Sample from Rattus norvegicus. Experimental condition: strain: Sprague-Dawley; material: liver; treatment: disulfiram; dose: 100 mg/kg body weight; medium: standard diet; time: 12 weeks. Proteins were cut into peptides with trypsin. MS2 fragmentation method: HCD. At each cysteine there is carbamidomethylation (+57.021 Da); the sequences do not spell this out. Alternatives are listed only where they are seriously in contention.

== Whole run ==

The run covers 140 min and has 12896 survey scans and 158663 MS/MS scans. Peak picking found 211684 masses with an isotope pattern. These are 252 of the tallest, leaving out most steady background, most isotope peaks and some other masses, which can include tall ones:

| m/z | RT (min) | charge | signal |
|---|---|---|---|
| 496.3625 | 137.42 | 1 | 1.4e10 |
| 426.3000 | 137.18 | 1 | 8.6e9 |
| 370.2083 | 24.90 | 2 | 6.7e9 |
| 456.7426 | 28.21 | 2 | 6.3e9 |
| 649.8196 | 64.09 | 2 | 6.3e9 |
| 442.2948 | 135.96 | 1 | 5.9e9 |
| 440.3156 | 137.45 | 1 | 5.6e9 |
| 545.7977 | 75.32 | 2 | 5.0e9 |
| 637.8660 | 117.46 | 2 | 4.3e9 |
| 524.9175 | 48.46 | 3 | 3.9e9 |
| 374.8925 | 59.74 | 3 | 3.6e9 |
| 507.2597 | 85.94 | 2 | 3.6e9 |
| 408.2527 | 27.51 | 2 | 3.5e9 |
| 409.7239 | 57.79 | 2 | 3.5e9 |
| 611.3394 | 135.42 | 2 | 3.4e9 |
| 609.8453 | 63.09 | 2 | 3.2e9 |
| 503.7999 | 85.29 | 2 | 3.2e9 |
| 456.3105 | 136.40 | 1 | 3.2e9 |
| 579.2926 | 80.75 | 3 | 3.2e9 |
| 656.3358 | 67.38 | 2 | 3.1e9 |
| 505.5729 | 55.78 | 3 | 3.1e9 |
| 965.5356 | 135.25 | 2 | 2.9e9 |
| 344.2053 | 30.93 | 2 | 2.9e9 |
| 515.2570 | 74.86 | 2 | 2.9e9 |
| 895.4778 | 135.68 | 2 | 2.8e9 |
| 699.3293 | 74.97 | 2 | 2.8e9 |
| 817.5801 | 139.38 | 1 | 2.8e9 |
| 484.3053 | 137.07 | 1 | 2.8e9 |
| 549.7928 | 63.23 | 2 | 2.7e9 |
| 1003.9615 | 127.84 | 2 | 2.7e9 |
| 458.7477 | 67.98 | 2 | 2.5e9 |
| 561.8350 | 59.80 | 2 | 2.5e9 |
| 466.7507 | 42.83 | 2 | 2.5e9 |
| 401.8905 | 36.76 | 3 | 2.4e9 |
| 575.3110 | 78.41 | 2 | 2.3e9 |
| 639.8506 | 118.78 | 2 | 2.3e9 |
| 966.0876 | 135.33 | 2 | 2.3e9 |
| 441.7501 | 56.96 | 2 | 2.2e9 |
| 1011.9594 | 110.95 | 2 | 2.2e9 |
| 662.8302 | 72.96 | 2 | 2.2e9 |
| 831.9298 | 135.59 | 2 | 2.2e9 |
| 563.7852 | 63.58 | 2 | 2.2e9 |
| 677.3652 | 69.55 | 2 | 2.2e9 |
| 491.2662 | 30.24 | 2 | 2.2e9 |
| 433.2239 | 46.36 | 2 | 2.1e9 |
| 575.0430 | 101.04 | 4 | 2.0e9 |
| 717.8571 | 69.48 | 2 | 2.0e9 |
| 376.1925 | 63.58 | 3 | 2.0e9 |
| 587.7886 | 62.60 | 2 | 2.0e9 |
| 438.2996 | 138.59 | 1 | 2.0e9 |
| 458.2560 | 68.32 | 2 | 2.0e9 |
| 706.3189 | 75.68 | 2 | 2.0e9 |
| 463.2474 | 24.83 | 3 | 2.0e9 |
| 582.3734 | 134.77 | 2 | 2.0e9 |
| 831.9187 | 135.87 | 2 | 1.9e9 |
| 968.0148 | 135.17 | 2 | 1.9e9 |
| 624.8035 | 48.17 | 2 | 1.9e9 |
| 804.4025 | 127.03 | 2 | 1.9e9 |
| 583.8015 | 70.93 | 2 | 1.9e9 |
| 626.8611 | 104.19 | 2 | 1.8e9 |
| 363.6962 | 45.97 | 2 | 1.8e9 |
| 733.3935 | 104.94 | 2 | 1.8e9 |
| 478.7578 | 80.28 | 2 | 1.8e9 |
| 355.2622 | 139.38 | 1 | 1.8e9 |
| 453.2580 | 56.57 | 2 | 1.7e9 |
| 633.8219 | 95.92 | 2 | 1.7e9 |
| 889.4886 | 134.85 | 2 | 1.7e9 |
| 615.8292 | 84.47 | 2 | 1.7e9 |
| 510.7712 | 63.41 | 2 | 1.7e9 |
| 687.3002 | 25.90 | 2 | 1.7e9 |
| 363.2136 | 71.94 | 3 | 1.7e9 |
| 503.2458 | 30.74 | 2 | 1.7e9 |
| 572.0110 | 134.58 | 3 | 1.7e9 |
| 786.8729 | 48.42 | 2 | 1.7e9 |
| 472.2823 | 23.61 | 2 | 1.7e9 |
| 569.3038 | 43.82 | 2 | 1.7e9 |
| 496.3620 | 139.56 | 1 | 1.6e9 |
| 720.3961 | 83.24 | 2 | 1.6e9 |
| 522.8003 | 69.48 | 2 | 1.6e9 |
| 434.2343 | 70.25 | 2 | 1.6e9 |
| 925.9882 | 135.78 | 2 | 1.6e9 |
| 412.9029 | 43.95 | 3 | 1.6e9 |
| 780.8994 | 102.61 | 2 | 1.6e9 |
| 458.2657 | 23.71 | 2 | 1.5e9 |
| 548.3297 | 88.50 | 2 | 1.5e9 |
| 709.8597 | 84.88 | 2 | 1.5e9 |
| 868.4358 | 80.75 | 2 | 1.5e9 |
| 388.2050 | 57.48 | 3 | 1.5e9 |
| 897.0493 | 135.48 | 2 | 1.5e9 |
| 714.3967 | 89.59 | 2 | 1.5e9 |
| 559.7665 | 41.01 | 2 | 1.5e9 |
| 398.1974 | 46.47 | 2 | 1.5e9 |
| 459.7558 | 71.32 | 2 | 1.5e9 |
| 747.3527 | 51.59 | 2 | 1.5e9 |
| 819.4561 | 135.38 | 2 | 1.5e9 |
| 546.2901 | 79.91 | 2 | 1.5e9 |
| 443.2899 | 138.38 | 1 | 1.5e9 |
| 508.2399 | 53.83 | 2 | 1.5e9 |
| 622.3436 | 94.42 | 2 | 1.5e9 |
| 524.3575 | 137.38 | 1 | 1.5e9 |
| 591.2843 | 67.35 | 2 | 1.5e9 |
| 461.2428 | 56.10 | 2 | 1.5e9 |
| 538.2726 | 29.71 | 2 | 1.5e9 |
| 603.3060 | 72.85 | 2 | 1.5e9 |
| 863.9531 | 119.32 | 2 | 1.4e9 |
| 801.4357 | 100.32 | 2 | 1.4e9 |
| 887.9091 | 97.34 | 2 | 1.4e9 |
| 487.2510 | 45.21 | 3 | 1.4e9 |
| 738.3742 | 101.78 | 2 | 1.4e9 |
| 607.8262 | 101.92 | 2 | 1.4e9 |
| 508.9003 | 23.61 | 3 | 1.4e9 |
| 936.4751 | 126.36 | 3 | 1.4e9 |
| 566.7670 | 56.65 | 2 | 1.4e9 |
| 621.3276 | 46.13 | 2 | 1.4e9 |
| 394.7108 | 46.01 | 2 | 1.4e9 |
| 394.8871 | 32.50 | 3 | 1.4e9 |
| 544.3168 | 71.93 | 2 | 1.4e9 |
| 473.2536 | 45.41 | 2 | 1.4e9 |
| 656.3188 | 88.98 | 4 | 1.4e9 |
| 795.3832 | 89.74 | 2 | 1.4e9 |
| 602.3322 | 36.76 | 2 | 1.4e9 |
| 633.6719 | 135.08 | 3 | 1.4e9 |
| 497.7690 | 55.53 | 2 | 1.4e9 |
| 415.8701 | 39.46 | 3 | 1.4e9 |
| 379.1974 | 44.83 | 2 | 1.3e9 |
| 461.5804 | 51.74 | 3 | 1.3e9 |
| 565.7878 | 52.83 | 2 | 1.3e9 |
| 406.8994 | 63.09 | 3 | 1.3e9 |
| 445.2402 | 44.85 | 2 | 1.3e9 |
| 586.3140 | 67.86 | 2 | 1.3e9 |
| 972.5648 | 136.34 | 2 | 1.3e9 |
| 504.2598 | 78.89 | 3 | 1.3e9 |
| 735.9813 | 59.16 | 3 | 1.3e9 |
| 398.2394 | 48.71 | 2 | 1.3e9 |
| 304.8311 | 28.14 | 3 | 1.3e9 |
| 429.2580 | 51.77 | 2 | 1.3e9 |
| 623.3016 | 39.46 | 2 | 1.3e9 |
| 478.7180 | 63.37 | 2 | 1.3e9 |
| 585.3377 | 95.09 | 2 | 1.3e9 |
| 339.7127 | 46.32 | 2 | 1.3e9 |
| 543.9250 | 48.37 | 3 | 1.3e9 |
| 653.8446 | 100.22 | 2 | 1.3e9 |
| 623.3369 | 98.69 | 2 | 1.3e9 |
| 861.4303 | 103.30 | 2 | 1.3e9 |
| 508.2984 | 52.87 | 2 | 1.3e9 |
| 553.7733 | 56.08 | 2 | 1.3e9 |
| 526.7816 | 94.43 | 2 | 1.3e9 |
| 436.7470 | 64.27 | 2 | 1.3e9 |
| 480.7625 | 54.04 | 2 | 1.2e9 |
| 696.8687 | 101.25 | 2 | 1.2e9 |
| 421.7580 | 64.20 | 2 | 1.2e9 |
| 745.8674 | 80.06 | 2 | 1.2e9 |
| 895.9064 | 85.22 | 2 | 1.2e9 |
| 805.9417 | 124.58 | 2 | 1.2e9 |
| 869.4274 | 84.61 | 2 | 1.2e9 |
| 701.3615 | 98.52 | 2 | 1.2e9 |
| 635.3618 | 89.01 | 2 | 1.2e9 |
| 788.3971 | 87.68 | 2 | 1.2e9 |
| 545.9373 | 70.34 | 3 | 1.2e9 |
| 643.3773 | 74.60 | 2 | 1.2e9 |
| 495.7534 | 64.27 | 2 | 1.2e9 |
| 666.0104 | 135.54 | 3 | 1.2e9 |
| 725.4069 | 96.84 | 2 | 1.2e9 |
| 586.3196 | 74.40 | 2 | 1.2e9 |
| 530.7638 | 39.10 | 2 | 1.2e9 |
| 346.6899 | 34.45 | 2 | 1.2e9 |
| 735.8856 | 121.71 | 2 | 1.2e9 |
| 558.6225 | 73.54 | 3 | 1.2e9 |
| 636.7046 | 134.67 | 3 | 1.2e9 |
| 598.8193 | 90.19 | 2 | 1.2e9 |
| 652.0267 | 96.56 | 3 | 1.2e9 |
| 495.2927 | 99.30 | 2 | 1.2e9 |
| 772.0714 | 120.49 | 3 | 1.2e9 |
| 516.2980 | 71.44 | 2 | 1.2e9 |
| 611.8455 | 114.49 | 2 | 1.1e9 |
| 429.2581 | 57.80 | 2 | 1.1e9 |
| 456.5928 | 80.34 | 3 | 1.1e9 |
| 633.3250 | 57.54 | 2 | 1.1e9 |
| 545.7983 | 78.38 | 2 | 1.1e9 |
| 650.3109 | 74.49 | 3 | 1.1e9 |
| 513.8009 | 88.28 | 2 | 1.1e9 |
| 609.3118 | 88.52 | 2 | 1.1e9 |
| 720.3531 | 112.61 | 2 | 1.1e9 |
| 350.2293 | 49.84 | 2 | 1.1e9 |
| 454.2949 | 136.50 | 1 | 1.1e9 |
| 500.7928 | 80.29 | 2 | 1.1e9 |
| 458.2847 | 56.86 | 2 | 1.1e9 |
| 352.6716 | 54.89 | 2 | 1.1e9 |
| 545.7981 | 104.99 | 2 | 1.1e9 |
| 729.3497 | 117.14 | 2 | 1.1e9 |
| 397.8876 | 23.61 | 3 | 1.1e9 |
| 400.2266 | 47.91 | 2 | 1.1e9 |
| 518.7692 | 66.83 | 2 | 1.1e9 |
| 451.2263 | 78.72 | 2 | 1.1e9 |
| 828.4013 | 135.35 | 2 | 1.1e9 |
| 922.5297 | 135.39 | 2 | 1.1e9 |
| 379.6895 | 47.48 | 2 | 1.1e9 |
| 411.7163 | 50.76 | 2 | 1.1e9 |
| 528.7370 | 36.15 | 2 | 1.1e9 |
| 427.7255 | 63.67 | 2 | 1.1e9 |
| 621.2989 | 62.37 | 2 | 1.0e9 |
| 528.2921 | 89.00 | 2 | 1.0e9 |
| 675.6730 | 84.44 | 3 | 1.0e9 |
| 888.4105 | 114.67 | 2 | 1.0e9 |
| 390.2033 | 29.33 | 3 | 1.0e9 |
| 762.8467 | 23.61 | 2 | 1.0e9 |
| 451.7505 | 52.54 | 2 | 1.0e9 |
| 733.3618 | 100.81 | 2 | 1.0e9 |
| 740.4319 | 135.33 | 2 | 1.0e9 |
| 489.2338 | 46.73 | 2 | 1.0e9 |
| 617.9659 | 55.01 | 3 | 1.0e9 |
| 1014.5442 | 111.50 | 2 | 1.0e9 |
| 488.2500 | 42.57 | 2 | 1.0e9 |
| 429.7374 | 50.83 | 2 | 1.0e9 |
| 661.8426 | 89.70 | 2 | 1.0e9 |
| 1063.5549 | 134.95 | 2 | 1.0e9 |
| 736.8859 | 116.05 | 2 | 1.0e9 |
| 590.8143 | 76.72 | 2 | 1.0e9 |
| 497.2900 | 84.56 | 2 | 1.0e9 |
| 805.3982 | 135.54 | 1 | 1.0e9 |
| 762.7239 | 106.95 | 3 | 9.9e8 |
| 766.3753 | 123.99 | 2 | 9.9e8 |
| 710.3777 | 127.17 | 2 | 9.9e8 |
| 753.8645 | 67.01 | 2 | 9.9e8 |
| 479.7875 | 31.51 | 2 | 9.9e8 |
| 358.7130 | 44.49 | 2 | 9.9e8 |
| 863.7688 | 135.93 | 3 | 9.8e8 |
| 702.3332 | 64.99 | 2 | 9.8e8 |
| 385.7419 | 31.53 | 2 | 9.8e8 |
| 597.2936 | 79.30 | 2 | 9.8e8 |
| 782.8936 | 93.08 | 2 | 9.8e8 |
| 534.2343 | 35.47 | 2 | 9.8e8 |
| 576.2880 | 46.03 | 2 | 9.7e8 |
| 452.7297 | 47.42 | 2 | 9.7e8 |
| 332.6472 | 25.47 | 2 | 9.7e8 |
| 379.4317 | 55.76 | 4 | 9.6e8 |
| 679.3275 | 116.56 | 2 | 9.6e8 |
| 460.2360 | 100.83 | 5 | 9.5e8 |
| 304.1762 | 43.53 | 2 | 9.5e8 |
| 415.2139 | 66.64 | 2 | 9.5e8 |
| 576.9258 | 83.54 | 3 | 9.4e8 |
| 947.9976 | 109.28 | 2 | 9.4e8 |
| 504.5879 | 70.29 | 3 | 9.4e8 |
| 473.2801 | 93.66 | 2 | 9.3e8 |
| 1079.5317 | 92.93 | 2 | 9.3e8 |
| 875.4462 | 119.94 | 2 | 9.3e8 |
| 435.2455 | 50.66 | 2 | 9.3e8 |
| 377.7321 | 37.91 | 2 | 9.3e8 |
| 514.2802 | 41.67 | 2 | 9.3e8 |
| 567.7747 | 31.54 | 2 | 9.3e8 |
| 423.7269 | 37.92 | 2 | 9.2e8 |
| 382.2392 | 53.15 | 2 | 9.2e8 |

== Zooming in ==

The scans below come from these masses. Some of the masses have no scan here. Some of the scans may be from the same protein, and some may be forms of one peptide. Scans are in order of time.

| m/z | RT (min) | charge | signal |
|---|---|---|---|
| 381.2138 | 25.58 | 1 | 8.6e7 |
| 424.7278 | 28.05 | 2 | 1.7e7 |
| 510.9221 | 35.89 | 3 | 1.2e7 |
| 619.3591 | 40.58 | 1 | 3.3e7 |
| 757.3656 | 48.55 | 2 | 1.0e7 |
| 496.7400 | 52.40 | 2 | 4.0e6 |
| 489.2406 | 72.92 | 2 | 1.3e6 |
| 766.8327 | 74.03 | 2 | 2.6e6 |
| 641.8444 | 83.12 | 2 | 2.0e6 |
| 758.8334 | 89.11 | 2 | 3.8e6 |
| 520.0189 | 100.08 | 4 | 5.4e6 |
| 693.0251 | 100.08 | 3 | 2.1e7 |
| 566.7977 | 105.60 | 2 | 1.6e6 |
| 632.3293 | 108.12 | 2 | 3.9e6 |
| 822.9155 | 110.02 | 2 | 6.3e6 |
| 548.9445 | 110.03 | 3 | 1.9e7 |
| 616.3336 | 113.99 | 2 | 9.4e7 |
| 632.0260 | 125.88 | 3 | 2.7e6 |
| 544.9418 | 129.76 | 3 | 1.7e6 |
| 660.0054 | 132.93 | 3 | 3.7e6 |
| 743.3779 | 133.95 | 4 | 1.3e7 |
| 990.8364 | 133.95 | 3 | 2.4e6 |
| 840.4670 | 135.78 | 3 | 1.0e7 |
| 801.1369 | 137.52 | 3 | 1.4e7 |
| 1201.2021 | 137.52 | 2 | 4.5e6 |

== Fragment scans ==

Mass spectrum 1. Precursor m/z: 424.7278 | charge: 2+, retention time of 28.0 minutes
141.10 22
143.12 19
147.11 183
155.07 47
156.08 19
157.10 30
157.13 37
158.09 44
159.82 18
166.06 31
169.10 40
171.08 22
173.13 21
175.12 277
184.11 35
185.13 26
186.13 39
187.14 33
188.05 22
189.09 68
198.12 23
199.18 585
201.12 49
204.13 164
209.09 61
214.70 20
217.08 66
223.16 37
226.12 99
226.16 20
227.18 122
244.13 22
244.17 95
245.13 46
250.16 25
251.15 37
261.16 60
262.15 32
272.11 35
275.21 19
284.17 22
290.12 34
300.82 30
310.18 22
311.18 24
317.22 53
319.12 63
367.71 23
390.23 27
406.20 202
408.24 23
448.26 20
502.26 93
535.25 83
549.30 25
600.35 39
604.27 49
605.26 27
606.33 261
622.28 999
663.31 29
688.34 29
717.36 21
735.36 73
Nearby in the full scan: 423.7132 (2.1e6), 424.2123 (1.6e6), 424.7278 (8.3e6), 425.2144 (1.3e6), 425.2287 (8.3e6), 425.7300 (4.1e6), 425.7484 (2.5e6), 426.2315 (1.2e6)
Matches:
  LISEGSSR, 0.99
Peaks accounted for:
- y1+, 175.12
- y2+, 262.15
- y4+, 406.20
- y5+, 535.25
- y6+, 622.28
- y7+, 735.36
- b2+, 227.18
- y1-NH3+, 158.09
- y2-NH3+, 245.13
- y6-H2O+, 604.27
- y6-NH3+, 605.26
- a2+, 199.18
- int. IS-CO, 173.13
- int. SE-CO, 189.09
- int. IS, 201.12
- int. SE, 217.08

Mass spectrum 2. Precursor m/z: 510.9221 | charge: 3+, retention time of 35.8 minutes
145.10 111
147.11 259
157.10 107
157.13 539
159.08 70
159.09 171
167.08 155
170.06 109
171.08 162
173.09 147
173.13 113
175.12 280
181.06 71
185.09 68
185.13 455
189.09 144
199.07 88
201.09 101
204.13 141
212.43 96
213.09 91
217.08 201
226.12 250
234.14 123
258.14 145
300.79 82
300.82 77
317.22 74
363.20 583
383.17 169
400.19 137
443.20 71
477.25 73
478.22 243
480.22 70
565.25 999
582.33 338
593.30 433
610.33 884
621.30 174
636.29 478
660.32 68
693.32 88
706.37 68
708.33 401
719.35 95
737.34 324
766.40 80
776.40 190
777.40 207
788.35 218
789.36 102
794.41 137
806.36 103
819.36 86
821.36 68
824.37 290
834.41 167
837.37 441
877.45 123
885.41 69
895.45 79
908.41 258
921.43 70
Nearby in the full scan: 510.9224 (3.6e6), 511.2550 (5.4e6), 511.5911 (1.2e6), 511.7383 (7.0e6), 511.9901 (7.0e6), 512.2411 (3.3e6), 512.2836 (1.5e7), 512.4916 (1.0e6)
Matches:
  QDRPLPSTASDSTR, 0.99
Peaks accounted for:
- y1+, 175.12
- y3+, 363.20
- y4+, 478.22
- y5+, 565.25
- y6+, 636.29
- y7+, 737.34
- y8+, 824.37
- y9+, 921.43
- b3+, 400.19
- b5+, 610.33
- b7+, 794.41
- b8+, 895.45
- y8-H2O+, 806.36
- y13-NH3++, 693.32
- b3-NH3+, 383.17
- b4-NH3+, 480.22
- b5-NH3+, 593.30
- b7-H2O+, 776.40
- b7-NH3+, 777.40
- b8-H2O+, 877.45
- a5+, 582.33
- int. TA-CO, 145.10
- int. PS-CO, 157.10
- int. AS, 159.08
- int. PS-H2O, 167.08
- int. ST-H2O, 171.08
- int. TA, 173.09
- int. PS, 185.09
- int. ST, 189.09

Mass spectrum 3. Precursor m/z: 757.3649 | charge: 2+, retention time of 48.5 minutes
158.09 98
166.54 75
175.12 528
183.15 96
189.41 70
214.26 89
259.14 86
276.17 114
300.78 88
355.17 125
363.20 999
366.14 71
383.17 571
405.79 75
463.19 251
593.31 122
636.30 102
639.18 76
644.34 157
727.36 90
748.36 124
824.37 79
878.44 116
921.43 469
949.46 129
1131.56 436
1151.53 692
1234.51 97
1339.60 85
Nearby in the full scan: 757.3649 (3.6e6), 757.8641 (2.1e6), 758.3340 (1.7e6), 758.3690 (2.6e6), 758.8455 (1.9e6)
Against scan 2, this peptide measures about 17.03 Da lighter. Recurring here: that scan's y1+, y3+, y6+, y8+ and y9+. Shifted by that mass: that scan's b3+ to 383.17, b5+ to 593.31, b8+ to 878.44.
Matches:
  [Gln->pyro-Glu]-QDRPLPSTASDSTR, 0.99
Peaks accounted for:
- y1+, 175.12
- y2+, 276.17
- y3+, 363.20
- y6+, 636.30
- y8+, 824.37
- y9+, 921.43
- y11+, 1131.56
- y12++, 644.34
- b3+, 383.17
- b5+, 593.31
- b8+, 878.44
- b9+, 949.46
- b11+, 1151.53
- b13+, 1339.60
- y1-NH3+, 158.09
- y2-NH3+, 259.14
- b3-NH3+, 366.14
- b4-NH3+, 463.19
- a3+, 355.17
- parent-H2O++, 748.36

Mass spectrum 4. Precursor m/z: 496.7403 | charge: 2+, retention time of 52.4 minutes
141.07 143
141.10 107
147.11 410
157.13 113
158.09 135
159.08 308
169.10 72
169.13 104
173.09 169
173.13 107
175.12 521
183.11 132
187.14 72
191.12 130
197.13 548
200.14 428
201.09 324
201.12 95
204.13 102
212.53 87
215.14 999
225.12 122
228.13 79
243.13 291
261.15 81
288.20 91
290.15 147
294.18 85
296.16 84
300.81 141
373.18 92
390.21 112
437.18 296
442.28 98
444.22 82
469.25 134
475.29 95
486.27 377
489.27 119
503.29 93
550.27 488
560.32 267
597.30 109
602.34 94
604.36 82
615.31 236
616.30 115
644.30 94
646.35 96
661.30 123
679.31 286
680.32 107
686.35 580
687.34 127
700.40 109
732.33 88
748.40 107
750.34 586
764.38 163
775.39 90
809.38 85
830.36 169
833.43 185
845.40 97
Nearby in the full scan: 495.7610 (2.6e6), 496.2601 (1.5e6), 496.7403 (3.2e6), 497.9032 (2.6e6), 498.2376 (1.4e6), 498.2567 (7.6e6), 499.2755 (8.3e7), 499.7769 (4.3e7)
Matches:
  ELAELM[Oxidation]DR, 0.99
Peaks accounted for:
- y1+, 175.12
- y2+, 290.15
- y3+, 437.18
- y4+, 550.27
- y5+, 679.31
- y6+, 750.34
- b2+, 243.13
- y1-NH3+, 158.09
- y3-CH4SO+, 373.18
- y4-CH4SO+, 486.27
- y5-CH4SO+, 615.31
- y5-H2O+, 661.30
- y6-CH4SO+, 686.35
- y6-H2O+, 732.33
- b2-H2O+, 225.12
- b3-H2O+, 296.16
- a2+, 215.14

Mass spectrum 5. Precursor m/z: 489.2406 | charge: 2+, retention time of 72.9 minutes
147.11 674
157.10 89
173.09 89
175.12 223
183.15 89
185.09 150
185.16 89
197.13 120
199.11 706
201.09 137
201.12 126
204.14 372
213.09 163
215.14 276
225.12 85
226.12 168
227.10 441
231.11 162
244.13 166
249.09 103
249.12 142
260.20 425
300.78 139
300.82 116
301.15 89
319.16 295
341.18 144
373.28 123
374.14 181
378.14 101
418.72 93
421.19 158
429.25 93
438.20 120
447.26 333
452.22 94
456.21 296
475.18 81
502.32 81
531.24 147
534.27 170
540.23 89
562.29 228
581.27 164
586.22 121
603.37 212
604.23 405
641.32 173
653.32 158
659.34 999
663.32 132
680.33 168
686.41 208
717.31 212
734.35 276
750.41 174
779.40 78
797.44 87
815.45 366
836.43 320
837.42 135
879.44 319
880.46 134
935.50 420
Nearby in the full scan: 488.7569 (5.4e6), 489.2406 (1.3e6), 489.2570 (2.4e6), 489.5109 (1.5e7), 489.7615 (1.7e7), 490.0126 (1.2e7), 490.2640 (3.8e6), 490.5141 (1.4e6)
Matches:
  ELAELMDR selected as M+1, 0.85
Peaks accounted for:
- y1+, 175.12
- y3+, 421.19
- y4+, 534.27
- y5+, 663.32
- y6+, 734.35
- b2-H2O+, 225.12
- a2+, 215.14

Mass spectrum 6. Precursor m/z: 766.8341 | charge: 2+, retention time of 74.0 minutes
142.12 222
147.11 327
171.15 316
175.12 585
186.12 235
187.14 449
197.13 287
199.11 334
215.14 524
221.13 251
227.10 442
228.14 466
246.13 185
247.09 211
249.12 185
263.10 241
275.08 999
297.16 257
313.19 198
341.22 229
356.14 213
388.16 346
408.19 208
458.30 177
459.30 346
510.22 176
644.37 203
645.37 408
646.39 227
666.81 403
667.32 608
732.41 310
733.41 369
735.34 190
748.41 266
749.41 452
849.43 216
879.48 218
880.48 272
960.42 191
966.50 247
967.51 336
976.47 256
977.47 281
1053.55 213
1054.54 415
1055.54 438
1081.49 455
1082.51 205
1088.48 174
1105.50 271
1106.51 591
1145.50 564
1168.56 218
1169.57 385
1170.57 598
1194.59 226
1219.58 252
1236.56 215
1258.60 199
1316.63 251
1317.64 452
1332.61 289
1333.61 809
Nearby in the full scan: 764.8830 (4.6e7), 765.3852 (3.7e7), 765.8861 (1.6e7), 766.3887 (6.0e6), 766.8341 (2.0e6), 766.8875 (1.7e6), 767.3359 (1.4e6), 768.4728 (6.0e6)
Matches:
  NCIGQTFAMSEM[Oxidation]K, 0.95
Peaks accounted for:
- y1+, 147.11
- y4+, 510.22
- y8+, 960.42
- y9+, 1088.48
- y10+, 1145.50
- b2+, 275.08
- b3+, 388.16
- a2+, 247.09

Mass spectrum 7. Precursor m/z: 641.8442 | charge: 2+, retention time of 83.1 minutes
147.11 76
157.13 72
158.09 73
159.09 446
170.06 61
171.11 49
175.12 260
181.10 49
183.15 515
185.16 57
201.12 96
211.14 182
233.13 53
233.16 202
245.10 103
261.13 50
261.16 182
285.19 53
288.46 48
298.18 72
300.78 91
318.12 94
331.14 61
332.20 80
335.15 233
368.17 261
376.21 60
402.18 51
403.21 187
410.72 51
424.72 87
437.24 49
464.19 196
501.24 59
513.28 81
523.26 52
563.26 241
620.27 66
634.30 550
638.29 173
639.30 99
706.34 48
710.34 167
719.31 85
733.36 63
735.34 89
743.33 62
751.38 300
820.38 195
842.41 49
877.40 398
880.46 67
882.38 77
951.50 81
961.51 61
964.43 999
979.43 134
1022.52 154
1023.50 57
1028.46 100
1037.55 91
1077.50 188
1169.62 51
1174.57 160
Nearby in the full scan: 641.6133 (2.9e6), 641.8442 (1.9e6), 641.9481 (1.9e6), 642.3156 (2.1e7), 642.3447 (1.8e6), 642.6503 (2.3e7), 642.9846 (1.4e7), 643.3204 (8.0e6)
Matches:
  IFAAGLASGANYK, 0.90
Peaks accounted for:
- y1+, 147.11
- y6+, 639.30
- y7+, 710.34
- y9+, 880.46
- y10+, 951.50
- y11+, 1022.52
- b2+, 261.16
- b3+, 332.20
- y8-H2O++, 403.21
- a2+, 233.16

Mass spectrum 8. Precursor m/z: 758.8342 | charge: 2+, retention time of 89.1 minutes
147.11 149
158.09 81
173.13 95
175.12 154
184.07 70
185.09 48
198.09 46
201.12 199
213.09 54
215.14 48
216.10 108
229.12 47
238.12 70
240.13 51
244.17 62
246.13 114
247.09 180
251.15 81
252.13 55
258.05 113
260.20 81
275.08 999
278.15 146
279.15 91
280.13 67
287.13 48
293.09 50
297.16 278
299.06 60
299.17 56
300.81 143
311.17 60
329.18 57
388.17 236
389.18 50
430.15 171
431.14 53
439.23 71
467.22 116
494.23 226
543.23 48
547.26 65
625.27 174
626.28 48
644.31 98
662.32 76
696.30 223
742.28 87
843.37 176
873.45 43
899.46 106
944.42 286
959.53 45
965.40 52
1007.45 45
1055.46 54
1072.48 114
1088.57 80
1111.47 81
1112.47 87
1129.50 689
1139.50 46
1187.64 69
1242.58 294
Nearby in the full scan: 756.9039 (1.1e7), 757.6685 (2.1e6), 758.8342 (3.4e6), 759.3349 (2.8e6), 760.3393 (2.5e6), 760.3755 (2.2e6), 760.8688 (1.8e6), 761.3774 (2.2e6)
Compared with scan 6, this peptide measures about 16.00 Da lighter. The peaks in common include scan 6's b2+, b3+ and y1+. Shifted by that mass: scan 6's y4+ to 494.23, y8+ to 944.42, y9+ to 1072.48, y10+ to 1129.50.
Matches:
  NCIGQTFAMSEMK, 0.99
Peaks accounted for:
- y1+, 147.11
- y2+, 278.15
- y4+, 494.23
- y5+, 625.27
- y6+, 696.30
- y7+, 843.37
- y8+, 944.42
- y9+, 1072.48
- y10+, 1129.50
- y11+, 1242.58
- b2+, 275.08
- b3+, 388.17
- y9-NH3+, 1055.46
- y10-NH3+, 1112.47
- b2-NH3+, 258.05
- a2+, 247.09
- int. GQT, 287.13
- int. IGQ, 299.17

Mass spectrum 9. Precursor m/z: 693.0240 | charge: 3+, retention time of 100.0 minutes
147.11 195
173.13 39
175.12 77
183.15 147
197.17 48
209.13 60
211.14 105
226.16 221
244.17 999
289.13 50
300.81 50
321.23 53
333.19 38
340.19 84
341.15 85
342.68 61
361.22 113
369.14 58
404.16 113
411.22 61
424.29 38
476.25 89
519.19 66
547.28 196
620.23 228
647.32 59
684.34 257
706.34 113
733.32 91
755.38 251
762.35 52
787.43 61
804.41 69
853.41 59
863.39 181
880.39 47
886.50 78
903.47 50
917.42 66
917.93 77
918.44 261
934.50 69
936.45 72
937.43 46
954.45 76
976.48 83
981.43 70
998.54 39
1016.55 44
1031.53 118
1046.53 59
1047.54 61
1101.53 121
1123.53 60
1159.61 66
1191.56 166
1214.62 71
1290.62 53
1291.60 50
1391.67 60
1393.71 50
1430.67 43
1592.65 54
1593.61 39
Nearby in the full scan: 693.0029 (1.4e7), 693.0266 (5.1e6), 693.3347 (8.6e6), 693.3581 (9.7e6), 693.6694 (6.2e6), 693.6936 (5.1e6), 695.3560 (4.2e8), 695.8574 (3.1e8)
Matches:
  KPLEAFTVCLYAHADVSR, 0.99
Peaks accounted for:
- y1+, 175.12
- y3+, 361.22
- y4+, 476.25
- y5+, 547.28
- y6+, 684.34
- y6++, 342.68
- y7+, 755.38
- y8+, 918.44
- y9+, 1031.53
- y10+, 1191.56
- y11+, 1290.62
- y12+, 1391.67
- b2+, 226.16
- b7+, 787.43
- b8+, 886.50
- b9+, 1046.53
- b10+, 1159.61
- b12+, 1393.71
- y16-NH3++, 917.93
- b2-NH3+, 209.13
- b3-H2O+, 321.23
- int. PLE, 340.19
- int. PLEA, 411.22
- b9+ 13C, 1047.54
Probable co-eluting peptide: KIGDEYFTFITDCKDPK (3+), giving y1+ 147.11, y2+ 244.17, y5+ 647.32, b6+ 706.34, b7+ 853.41, y7+ 863.39, b8+ 954.45, b9+ 1101.53, b12+ 1430.67

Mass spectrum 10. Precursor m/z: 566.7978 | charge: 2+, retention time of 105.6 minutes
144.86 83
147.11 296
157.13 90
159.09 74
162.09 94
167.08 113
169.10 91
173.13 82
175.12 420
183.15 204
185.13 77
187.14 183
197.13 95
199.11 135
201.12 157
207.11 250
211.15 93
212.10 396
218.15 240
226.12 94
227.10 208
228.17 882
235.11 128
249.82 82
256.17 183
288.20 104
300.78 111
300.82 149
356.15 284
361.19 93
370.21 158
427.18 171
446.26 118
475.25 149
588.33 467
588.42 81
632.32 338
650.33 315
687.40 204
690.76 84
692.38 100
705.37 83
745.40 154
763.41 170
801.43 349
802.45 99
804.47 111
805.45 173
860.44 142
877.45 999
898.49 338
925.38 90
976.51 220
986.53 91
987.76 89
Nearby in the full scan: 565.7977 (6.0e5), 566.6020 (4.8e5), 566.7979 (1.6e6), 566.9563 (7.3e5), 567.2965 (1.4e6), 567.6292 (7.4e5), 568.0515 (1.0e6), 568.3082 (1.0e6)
Matches:
  FSPNVLNWR, 0.99
Peaks accounted for:
- y1+, 175.12
- y3+, 475.25
- y4+, 588.33
- y5+, 687.40
- y6+, 801.43
- y7+, 898.49
- b2+, 235.11
- a2+, 207.11
- Imm-W, 159.09

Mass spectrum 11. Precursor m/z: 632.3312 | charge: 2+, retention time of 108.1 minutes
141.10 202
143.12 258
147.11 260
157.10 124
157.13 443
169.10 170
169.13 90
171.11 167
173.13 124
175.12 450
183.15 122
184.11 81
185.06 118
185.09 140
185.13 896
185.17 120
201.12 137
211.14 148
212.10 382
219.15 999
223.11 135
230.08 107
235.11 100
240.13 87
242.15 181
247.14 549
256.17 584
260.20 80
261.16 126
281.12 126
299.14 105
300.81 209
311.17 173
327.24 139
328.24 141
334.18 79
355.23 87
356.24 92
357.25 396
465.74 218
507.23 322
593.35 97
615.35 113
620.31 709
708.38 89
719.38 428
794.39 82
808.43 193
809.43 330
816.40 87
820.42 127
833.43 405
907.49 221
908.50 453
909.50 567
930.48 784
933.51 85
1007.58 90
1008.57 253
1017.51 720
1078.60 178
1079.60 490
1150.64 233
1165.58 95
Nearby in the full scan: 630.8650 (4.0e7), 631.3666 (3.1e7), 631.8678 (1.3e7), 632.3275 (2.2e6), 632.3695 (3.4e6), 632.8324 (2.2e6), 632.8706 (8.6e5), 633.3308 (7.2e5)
Matches:
  VFSPNVLNW[Dioxidation]R, 0.90
Peaks accounted for:
- y1+, 175.12
- y3+, 507.23
- y4+, 620.31
- y5+, 719.38
- y6+, 833.43
- y7+, 930.48
- y7++, 465.74
- y8+, 1017.51
- b2+, 247.14
- b3+, 334.18
- y6-NH3+, 816.40
- a2+, 219.15
- int. PNV, 311.17

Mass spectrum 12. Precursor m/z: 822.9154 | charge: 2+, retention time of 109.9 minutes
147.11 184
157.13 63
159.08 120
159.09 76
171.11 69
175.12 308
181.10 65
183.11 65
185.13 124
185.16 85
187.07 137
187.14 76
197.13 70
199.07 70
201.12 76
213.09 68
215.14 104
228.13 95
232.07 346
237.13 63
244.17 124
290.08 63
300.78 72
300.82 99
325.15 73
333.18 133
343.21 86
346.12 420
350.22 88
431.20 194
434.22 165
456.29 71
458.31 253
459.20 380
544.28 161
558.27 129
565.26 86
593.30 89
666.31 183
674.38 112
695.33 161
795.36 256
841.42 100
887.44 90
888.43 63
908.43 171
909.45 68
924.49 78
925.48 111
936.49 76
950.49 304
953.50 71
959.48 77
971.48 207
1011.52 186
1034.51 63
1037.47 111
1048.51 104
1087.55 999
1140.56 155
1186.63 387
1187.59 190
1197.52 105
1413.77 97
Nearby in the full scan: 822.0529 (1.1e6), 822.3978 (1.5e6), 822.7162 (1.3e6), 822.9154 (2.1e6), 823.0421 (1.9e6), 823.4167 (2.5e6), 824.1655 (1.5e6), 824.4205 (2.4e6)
Matches:
  ACNLVHEFTDAVIR, 0.99
Peaks accounted for:
- y1+, 175.12
- y4+, 458.31
- y6+, 674.38
- y8+, 950.49
- y9+, 1087.55
- y9++, 544.28
- y10+, 1186.63
- y12+, 1413.77
- b2+, 232.07
- b3+, 346.12
- b4+, 459.20
- b5+, 558.27
- b6+, 695.33
- a4+, 431.20
- int. DA-CO, 159.08
- int. AV, 171.11
- int. DA, 187.07
- int. NL, 228.13
- int. VH, 237.13
- int. LVH, 350.22

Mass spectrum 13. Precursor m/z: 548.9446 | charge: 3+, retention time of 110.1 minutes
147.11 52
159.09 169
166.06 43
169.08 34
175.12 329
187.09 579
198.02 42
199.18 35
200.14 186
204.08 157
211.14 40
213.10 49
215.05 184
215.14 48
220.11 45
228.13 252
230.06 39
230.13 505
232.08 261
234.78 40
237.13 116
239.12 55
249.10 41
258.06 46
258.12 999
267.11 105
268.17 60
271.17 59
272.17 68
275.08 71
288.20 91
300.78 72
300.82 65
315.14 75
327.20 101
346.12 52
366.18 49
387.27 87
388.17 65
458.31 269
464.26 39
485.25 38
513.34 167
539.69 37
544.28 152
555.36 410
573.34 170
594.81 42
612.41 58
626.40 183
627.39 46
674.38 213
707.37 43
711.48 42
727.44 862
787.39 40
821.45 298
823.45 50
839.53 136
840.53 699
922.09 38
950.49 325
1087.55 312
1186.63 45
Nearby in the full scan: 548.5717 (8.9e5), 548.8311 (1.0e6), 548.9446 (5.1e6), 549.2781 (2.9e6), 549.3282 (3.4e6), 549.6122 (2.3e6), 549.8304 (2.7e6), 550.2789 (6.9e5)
The same neutral mass as scan 12, at another charge and at about the same time. Shared peaks include scan 12's b2+, b3+, y1+, y4+, y6+, y8+, y9+ and y9++.
Matches:
  ACNLVHEFTDAVIR, 0.99
Peaks accounted for:
- y1+, 175.12
- y2+, 288.20
- y3+, 387.27
- y4+, 458.31
- y5+, 573.34
- y6+, 674.38
- y7+, 821.45
- y8+, 950.49
- y9+, 1087.55
- y9++, 544.28
- y12++, 707.37
- y13++, 787.39
- b2+, 232.08
- b3+, 346.12
- y2-NH3+, 271.17
- a2+, 204.08
- int. NLV, 327.20
- int. VHE, 366.18
- int. CNL, 388.17
- int. NLVH, 464.26

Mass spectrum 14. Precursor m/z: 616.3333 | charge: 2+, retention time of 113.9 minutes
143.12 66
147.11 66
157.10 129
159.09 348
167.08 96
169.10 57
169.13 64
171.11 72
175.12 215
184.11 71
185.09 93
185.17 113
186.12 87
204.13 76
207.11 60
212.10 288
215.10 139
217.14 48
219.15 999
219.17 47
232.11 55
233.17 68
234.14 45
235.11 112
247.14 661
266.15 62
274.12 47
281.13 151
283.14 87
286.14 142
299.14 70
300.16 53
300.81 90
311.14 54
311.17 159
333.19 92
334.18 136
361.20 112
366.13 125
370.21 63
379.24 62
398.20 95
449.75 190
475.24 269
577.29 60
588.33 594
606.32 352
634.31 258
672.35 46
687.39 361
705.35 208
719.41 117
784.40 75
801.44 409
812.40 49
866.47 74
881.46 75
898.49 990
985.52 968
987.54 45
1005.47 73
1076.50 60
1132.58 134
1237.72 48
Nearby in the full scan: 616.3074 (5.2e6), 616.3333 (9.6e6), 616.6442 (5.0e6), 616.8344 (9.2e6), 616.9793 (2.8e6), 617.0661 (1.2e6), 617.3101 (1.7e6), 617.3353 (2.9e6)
Compared with scan 11, this peptide measures about 32.00 Da lighter. Recurring here: that scan's b2+, b3+ and y1+. Moved by the same mass: scan 11's y3+ to 475.24, y4+ to 588.33, y5+ to 687.39, y6+ to 801.44, y7+ to 898.49.
Matches:
  VFSPNVLNWR, 0.99
Peaks accounted for:
- y1+, 175.12
- y2+, 361.20
- y3+, 475.24
- y4+, 588.33
- y5+, 687.39
- y6+, 801.44
- y7+, 898.49
- y7++, 449.75
- y8+, 985.52
- b2+, 247.14
- b3+, 334.18
- y6-NH3+, 784.40
- y7-NH3+, 881.46
- a2+, 219.15
- int. SP-CO, 157.10
- int. SP-H2O, 167.08
- int. PN-CO, 184.11
- int. SP, 185.09
- int. FS-CO, 207.11
- int. PN, 212.10
- int. FS, 235.11
- int. SPN-H2O, 281.13
- int. SPN, 299.14
- int. PNV, 311.17
- int. SPNV, 398.20
- Imm-W, 159.09

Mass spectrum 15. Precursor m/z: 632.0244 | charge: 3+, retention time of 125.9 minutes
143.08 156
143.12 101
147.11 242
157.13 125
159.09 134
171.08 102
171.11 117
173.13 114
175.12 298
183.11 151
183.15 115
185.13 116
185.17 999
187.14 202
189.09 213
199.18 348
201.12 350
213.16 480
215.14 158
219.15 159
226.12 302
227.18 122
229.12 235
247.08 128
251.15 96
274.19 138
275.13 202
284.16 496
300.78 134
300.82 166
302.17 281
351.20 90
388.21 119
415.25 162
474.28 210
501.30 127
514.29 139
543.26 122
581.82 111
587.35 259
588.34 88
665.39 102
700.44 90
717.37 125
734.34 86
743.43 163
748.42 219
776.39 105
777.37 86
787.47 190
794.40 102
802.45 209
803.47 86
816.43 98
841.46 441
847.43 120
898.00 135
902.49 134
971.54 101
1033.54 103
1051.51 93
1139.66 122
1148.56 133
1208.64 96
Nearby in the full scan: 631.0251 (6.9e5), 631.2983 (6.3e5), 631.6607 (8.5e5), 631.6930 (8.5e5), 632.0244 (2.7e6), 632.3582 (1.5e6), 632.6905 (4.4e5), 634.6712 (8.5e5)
Matches:
  VLADAERPLLVQDLWR, 0.99
Peaks accounted for:
- y1+, 175.12
- y3+, 474.28
- y5+, 717.37
- y6+, 816.43
- y9+, 1139.66
- y12++, 748.42
- y14++, 841.46
- y15++, 898.00
- b2+, 213.16
- a2+, 185.17
- int. QDLW, 543.26
- Imm-W, 159.09

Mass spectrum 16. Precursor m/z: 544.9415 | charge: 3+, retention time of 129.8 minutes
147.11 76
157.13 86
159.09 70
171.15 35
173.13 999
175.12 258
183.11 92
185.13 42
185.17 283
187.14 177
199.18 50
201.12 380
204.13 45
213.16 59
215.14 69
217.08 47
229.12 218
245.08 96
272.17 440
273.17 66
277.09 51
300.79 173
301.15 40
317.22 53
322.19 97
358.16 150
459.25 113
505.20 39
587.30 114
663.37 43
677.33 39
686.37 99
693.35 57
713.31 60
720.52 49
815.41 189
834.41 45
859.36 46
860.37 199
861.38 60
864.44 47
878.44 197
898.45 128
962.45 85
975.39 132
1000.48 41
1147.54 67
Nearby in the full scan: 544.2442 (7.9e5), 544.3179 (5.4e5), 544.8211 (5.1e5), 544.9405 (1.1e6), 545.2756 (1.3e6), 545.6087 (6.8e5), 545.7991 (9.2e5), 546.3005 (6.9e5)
Matches:
  SLLDELM[Oxidation]EVQHFR, 0.99
Peaks accounted for:
- y1+, 175.12
- y2+, 322.19
- y3+, 459.25
- y4+, 587.30
- y5+, 686.37
- y6+, 815.41
- y7+, 962.45
- b2+, 201.12
- y7-CH4SO+, 898.45
- b2-H2O+, 183.11
- a2+, 173.13
- int. DE-CO, 217.08
- int. LD, 229.12
- int. DE, 245.08
- int. M[Oxidation]E, 277.09
- int. LDE, 358.16

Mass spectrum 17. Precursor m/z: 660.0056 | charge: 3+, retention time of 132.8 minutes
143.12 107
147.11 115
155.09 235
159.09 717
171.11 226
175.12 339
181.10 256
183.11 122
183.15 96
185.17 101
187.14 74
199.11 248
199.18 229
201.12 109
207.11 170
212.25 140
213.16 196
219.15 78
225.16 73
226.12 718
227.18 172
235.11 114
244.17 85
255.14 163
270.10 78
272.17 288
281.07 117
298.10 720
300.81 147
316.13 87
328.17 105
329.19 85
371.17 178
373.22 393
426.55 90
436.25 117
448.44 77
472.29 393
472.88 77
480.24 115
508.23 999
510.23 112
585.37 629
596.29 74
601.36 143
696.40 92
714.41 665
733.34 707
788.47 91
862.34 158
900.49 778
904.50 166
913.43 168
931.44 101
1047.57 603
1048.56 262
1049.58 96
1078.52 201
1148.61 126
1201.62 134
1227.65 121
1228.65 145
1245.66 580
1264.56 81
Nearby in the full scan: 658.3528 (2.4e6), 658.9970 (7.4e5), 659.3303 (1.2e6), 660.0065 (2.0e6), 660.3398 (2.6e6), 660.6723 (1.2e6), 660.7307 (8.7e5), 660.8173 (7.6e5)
Matches:
  HCPLPQPTFWELVTPR, 0.99
Peaks accounted for:
- y1+, 175.12
- y2+, 272.17
- y3+, 373.22
- y4+, 472.29
- y5+, 585.37
- y6+, 714.41
- y7+, 900.49
- y8+, 1047.57
- y9+, 1148.61
- y10+, 1245.66
- b2+, 298.10
- b4+, 508.23
- b6+, 733.34
- b8+, 931.44
- b9+, 1078.52
- y2-NH3+, 255.14
- y6-H2O+, 696.40
- y10-H2O+, 1227.65
- b8-H2O+, 913.43
- a2+, 270.10
- a4+, 480.24
- int. PT-CO, 171.11
- int. PT-H2O, 181.10
- int. VT-H2O, 183.11
- int. LV-CO, 185.17
- int. PT, 199.11
- int. VT, 201.12
- int. LV, 213.16
- int. PQ, 226.12
- int. WE, 316.13
- int. CPL, 371.17
- int. PLPQ, 436.25
- Imm-W, 159.09
- y10-H2O+ 13C, 1228.65

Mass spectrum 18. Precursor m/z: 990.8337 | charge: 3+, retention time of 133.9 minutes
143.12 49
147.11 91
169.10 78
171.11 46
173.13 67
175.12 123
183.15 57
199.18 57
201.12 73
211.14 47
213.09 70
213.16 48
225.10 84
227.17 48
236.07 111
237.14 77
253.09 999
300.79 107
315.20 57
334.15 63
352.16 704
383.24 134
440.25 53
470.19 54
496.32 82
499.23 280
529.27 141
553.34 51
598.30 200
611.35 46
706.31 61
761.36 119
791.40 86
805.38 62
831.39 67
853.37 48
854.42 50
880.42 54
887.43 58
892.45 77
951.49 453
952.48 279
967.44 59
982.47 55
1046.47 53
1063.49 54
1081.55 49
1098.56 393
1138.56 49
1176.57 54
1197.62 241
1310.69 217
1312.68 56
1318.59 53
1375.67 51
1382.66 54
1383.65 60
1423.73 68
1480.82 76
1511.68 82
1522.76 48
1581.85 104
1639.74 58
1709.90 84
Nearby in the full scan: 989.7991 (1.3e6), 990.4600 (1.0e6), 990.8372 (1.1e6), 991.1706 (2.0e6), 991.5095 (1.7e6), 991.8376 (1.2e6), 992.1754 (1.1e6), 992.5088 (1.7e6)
Matches:
  DHVFVYFTDHGATGILVFPNEDLHVK, 0.99
Peaks accounted for:
- y1+, 147.11
- y3+, 383.24
- y4+, 496.32
- y5+, 611.35
- y8+, 951.49
- y9+, 1098.56
- y10+, 1197.62
- y11+, 1310.69
- y13+, 1480.82
- y14+, 1581.85
- y16+, 1709.90
- y25+++, 952.48
- b2+, 253.09
- b3+, 352.16
- b4+, 499.23
- b5+, 598.30
- b6+, 761.36
- b11+, 1318.59
- b16++, 887.43
- b3-H2O+, 334.15
- a2+, 225.10
- int. GI-CO, 143.12
- int. GI, 171.11
- int. IL-CO, 199.18
- int. LV, 213.16
- int. IL, 227.17
- int. HV, 237.14
- int. PNEDLH, 706.31

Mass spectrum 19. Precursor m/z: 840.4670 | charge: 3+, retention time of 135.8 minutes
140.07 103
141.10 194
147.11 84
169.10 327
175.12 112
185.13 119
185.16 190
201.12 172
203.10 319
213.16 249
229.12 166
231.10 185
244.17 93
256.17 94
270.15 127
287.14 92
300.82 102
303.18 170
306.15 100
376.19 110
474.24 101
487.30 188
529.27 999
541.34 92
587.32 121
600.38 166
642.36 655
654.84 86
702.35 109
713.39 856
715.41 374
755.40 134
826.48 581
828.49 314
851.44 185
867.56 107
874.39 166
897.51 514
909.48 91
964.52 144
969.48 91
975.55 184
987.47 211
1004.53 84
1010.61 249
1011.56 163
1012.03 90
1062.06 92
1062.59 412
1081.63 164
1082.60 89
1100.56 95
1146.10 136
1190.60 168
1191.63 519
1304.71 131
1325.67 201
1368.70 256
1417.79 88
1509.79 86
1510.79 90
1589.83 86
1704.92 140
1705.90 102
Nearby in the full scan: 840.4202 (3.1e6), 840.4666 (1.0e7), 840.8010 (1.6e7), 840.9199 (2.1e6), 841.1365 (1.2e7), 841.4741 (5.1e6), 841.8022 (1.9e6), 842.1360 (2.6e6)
Matches:
  KALDLGTFTGYSALALALALPEAGR, 0.99
Peaks accounted for:
- y1+, 175.12
- y3+, 303.18
- y5+, 529.27
- y6+, 642.36
- y7+, 713.39
- y8+, 826.48
- y9+, 897.51
- y10+, 1010.61
- y11+, 1081.63
- b5+, 541.34
- b10+, 1004.53
- b13+, 1325.67
- b15+, 1509.79
- b15++, 755.40
- int. ALA, 256.17
- int. GTF, 306.15
- b15+ 13C, 1510.79

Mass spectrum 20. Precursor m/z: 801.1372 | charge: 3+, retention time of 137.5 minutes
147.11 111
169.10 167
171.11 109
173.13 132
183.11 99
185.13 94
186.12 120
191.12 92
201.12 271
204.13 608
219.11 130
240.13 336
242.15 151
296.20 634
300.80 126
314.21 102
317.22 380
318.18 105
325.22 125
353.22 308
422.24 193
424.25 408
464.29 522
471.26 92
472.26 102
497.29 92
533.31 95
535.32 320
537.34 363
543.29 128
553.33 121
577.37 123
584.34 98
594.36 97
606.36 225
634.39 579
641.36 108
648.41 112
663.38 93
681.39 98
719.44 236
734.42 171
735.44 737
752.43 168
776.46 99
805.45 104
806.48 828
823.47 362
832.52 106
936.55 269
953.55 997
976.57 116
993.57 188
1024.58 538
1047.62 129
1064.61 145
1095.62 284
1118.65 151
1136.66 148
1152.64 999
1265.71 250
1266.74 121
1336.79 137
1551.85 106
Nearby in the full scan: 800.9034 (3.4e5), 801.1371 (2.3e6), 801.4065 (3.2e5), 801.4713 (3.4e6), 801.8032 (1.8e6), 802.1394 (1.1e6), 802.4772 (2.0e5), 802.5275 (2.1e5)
Matches:
  LSIPAALALGSAALGAAFATGLFLGK, 0.99
Peaks accounted for:
- y1+, 147.11
- y2+, 204.13
- y3+, 317.22
- y4+, 464.29
- y5+, 577.37
- y6+, 634.39
- y7+, 735.44
- y8+, 806.48
- y9+, 953.55
- y10+, 1024.58
- y11+, 1095.62
- y12+, 1152.64
- y13+, 1265.71
- y17+, 1551.85
- b2+, 201.12
- b3+, 314.21
- b6+, 553.33
- b13+, 1136.66
- y2-H2O+, 186.12
- b2-H2O+, 183.11
- b3-H2O+, 296.20
- b6-H2O+, 535.32
- b7-H2O+, 648.41
- b8-H2O+, 719.44
- b9-H2O+, 832.52
- b11-H2O+, 976.57
- b12-H2O+, 1047.62
- b13-H2O+, 1118.65
- a2+, 173.13
- int. PA, 169.10
- int. LG, 171.11
- int. AL, 185.13
- int. AF-CO, 191.12
- int. AF, 219.11
- int. PAA, 240.13
- int. ALG, 242.15
- int. GLF, 318.18
- int. IPAA, 353.22
- int. PAALA, 424.25
- int. PAALAL, 537.34

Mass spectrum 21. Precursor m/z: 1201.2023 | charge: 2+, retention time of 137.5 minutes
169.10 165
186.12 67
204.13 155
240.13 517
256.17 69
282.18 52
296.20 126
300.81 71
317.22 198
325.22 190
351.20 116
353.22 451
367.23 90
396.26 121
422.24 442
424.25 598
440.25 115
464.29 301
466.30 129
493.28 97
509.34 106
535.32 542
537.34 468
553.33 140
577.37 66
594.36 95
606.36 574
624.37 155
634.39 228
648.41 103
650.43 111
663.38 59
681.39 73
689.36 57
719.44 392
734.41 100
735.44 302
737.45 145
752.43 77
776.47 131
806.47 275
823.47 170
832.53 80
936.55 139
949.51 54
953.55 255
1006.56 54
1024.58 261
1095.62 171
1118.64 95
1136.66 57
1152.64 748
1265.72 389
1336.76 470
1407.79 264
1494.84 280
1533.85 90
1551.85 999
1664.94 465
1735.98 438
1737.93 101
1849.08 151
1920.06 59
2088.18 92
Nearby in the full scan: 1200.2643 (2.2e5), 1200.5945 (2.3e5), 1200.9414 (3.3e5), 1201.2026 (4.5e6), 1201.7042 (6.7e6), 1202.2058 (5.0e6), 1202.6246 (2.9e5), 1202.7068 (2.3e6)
The same neutral mass as scan 20, at another charge and at about the same time. The peaks in common include that scan's y7+, y8+, y9+, y10+, y11+, y12+, y13+ and y17+.
Matches:
  LSIPAALALGSAALGAAFATGLFLGK, 0.99
Peaks accounted for:
- y2+, 204.13
- y3+, 317.22
- y4+, 464.29
- y5+, 577.37
- y6+, 634.39
- y7+, 735.44
- y8+, 806.47
- y9+, 953.55
- y10+, 1024.58
- y11+, 1095.62
- y12+, 1152.64
- y13+, 1265.72
- y14+, 1336.76
- y15+, 1407.79
- y16+, 1494.84
- y17+, 1551.85
- y18+, 1664.94
- y19+, 1735.98
- y20+, 1849.08
- y23+, 2088.18
- b6+, 553.33
- b8+, 737.45
- b13+, 1136.66
- y2-H2O+, 186.12
- y10-H2O+, 1006.56
- y13-H2O++, 624.37
- y17-H2O+, 1533.85
- b3-H2O+, 296.20
- b6-H2O+, 535.32
- b7-H2O+, 648.41
- b8-H2O+, 719.44
- b9-H2O+, 832.53
- int. PA, 169.10
- int. PAA, 240.13
- int. AAL, 256.17
- int. IPA, 282.18
- int. IPAA, 353.22
- int. PAALA, 424.25
- int. PAALAL, 537.34

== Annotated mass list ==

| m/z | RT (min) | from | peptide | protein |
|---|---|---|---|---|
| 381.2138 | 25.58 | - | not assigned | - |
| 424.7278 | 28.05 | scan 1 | LISEGSSR | Cyp4f1 |
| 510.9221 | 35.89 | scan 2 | QDRPLPSTASDSTR | Soat2 |
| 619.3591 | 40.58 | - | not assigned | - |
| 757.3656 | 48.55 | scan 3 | [Gln->pyro-Glu]-QDRPLPSTASDSTR | Soat2 |
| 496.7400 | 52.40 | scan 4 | ELAELM[Oxidation]DR | Soat2 |
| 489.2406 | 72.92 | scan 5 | ELAELMDR selected as M+1 | Soat2 |
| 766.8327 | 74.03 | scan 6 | NCIGQTFAMSEM[Oxidation]K | Cyp4f1 (or a close relative) |
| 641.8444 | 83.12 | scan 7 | IFAAGLASGANYK | Rasip1 |
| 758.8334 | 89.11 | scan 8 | NCIGQTFAMSEMK | Cyp4f1 (or a close relative) |
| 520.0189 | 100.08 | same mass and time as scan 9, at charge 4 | KPLEAFTVCLYAHADVSR | Crp |
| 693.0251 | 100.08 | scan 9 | KPLEAFTVCLYAHADVSR | Crp |
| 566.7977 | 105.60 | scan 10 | FSPNVLNWR | Crp |
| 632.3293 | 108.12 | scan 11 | VFSPNVLNW[Dioxidation]R | Crp |
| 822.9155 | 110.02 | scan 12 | ACNLVHEFTDAVIR | Cyp4f1 |
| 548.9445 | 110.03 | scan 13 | ACNLVHEFTDAVIR | Cyp4f1 |
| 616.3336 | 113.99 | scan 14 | VFSPNVLNWR | Crp |
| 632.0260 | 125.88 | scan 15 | VLADAERPLLVQDLWR | Rasip1 |
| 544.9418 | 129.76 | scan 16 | SLLDELM[Oxidation]EVQHFR | a variant or close relative of Soat2 |
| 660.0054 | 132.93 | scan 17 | HCPLPQPTFWELVTPR | Soat2 |
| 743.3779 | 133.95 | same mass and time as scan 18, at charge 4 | DHVFVYFTDHGATGILVFPNEDLHVK | Lgmn |
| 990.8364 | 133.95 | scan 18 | DHVFVYFTDHGATGILVFPNEDLHVK | Lgmn |
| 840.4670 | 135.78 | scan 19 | KALDLGTFTGYSALALALALPEAGR | Catechol-O-methyltransferase domain containing 1 (Predicted), isoform CRA_b (A6KKT6) |
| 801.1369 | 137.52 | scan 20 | LSIPAALALGSAALGAAFATGLFLGK | Catechol-O-methyltransferase domain containing 1 (Predicted), isoform CRA_b (A6KKT6) |
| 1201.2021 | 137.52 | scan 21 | LSIPAALALGSAALGAAFATGLFLGK | Catechol-O-methyltransferase domain containing 1 (Predicted), isoform CRA_b (A6KKT6) |

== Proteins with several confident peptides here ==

- Scans 1, 6, 8, 12 and 13: 3 peptides of Cytochrome P450 4F1 (Cyp4f1, P33274). These scans cover residues 181-188, 259-272 and 467-479 of its 524 residues. 1 of the peptides could also come from a close relative.
- Scans 2, 3, 4, 5, 16 and 17: 4 peptides of Sterol O-acyltransferase 2 (Soat2, Q7TQM4) or of its close relatives.
- Scans 7 and 15: 2 peptides of Ras-interacting protein 1 (Rasip1, A0A8L2QHS0). These scans cover residues 146-158 and 221-236 of its 960 residues.
- Scans 9, 10, 11 and 14: 3 peptides of C-reactive protein (Crp, P48199). These scans cover residues 47-64 and 196-205 of its 230 residues.
- Scans 19, 20 and 21: 2 peptides of Catechol-O-methyltransferase domain containing 1 (Predicted), isoform CRA_b (Comtd1_predicted, A6KKT6). These scans cover residues 8-33 and 105-129 of its 167 residues.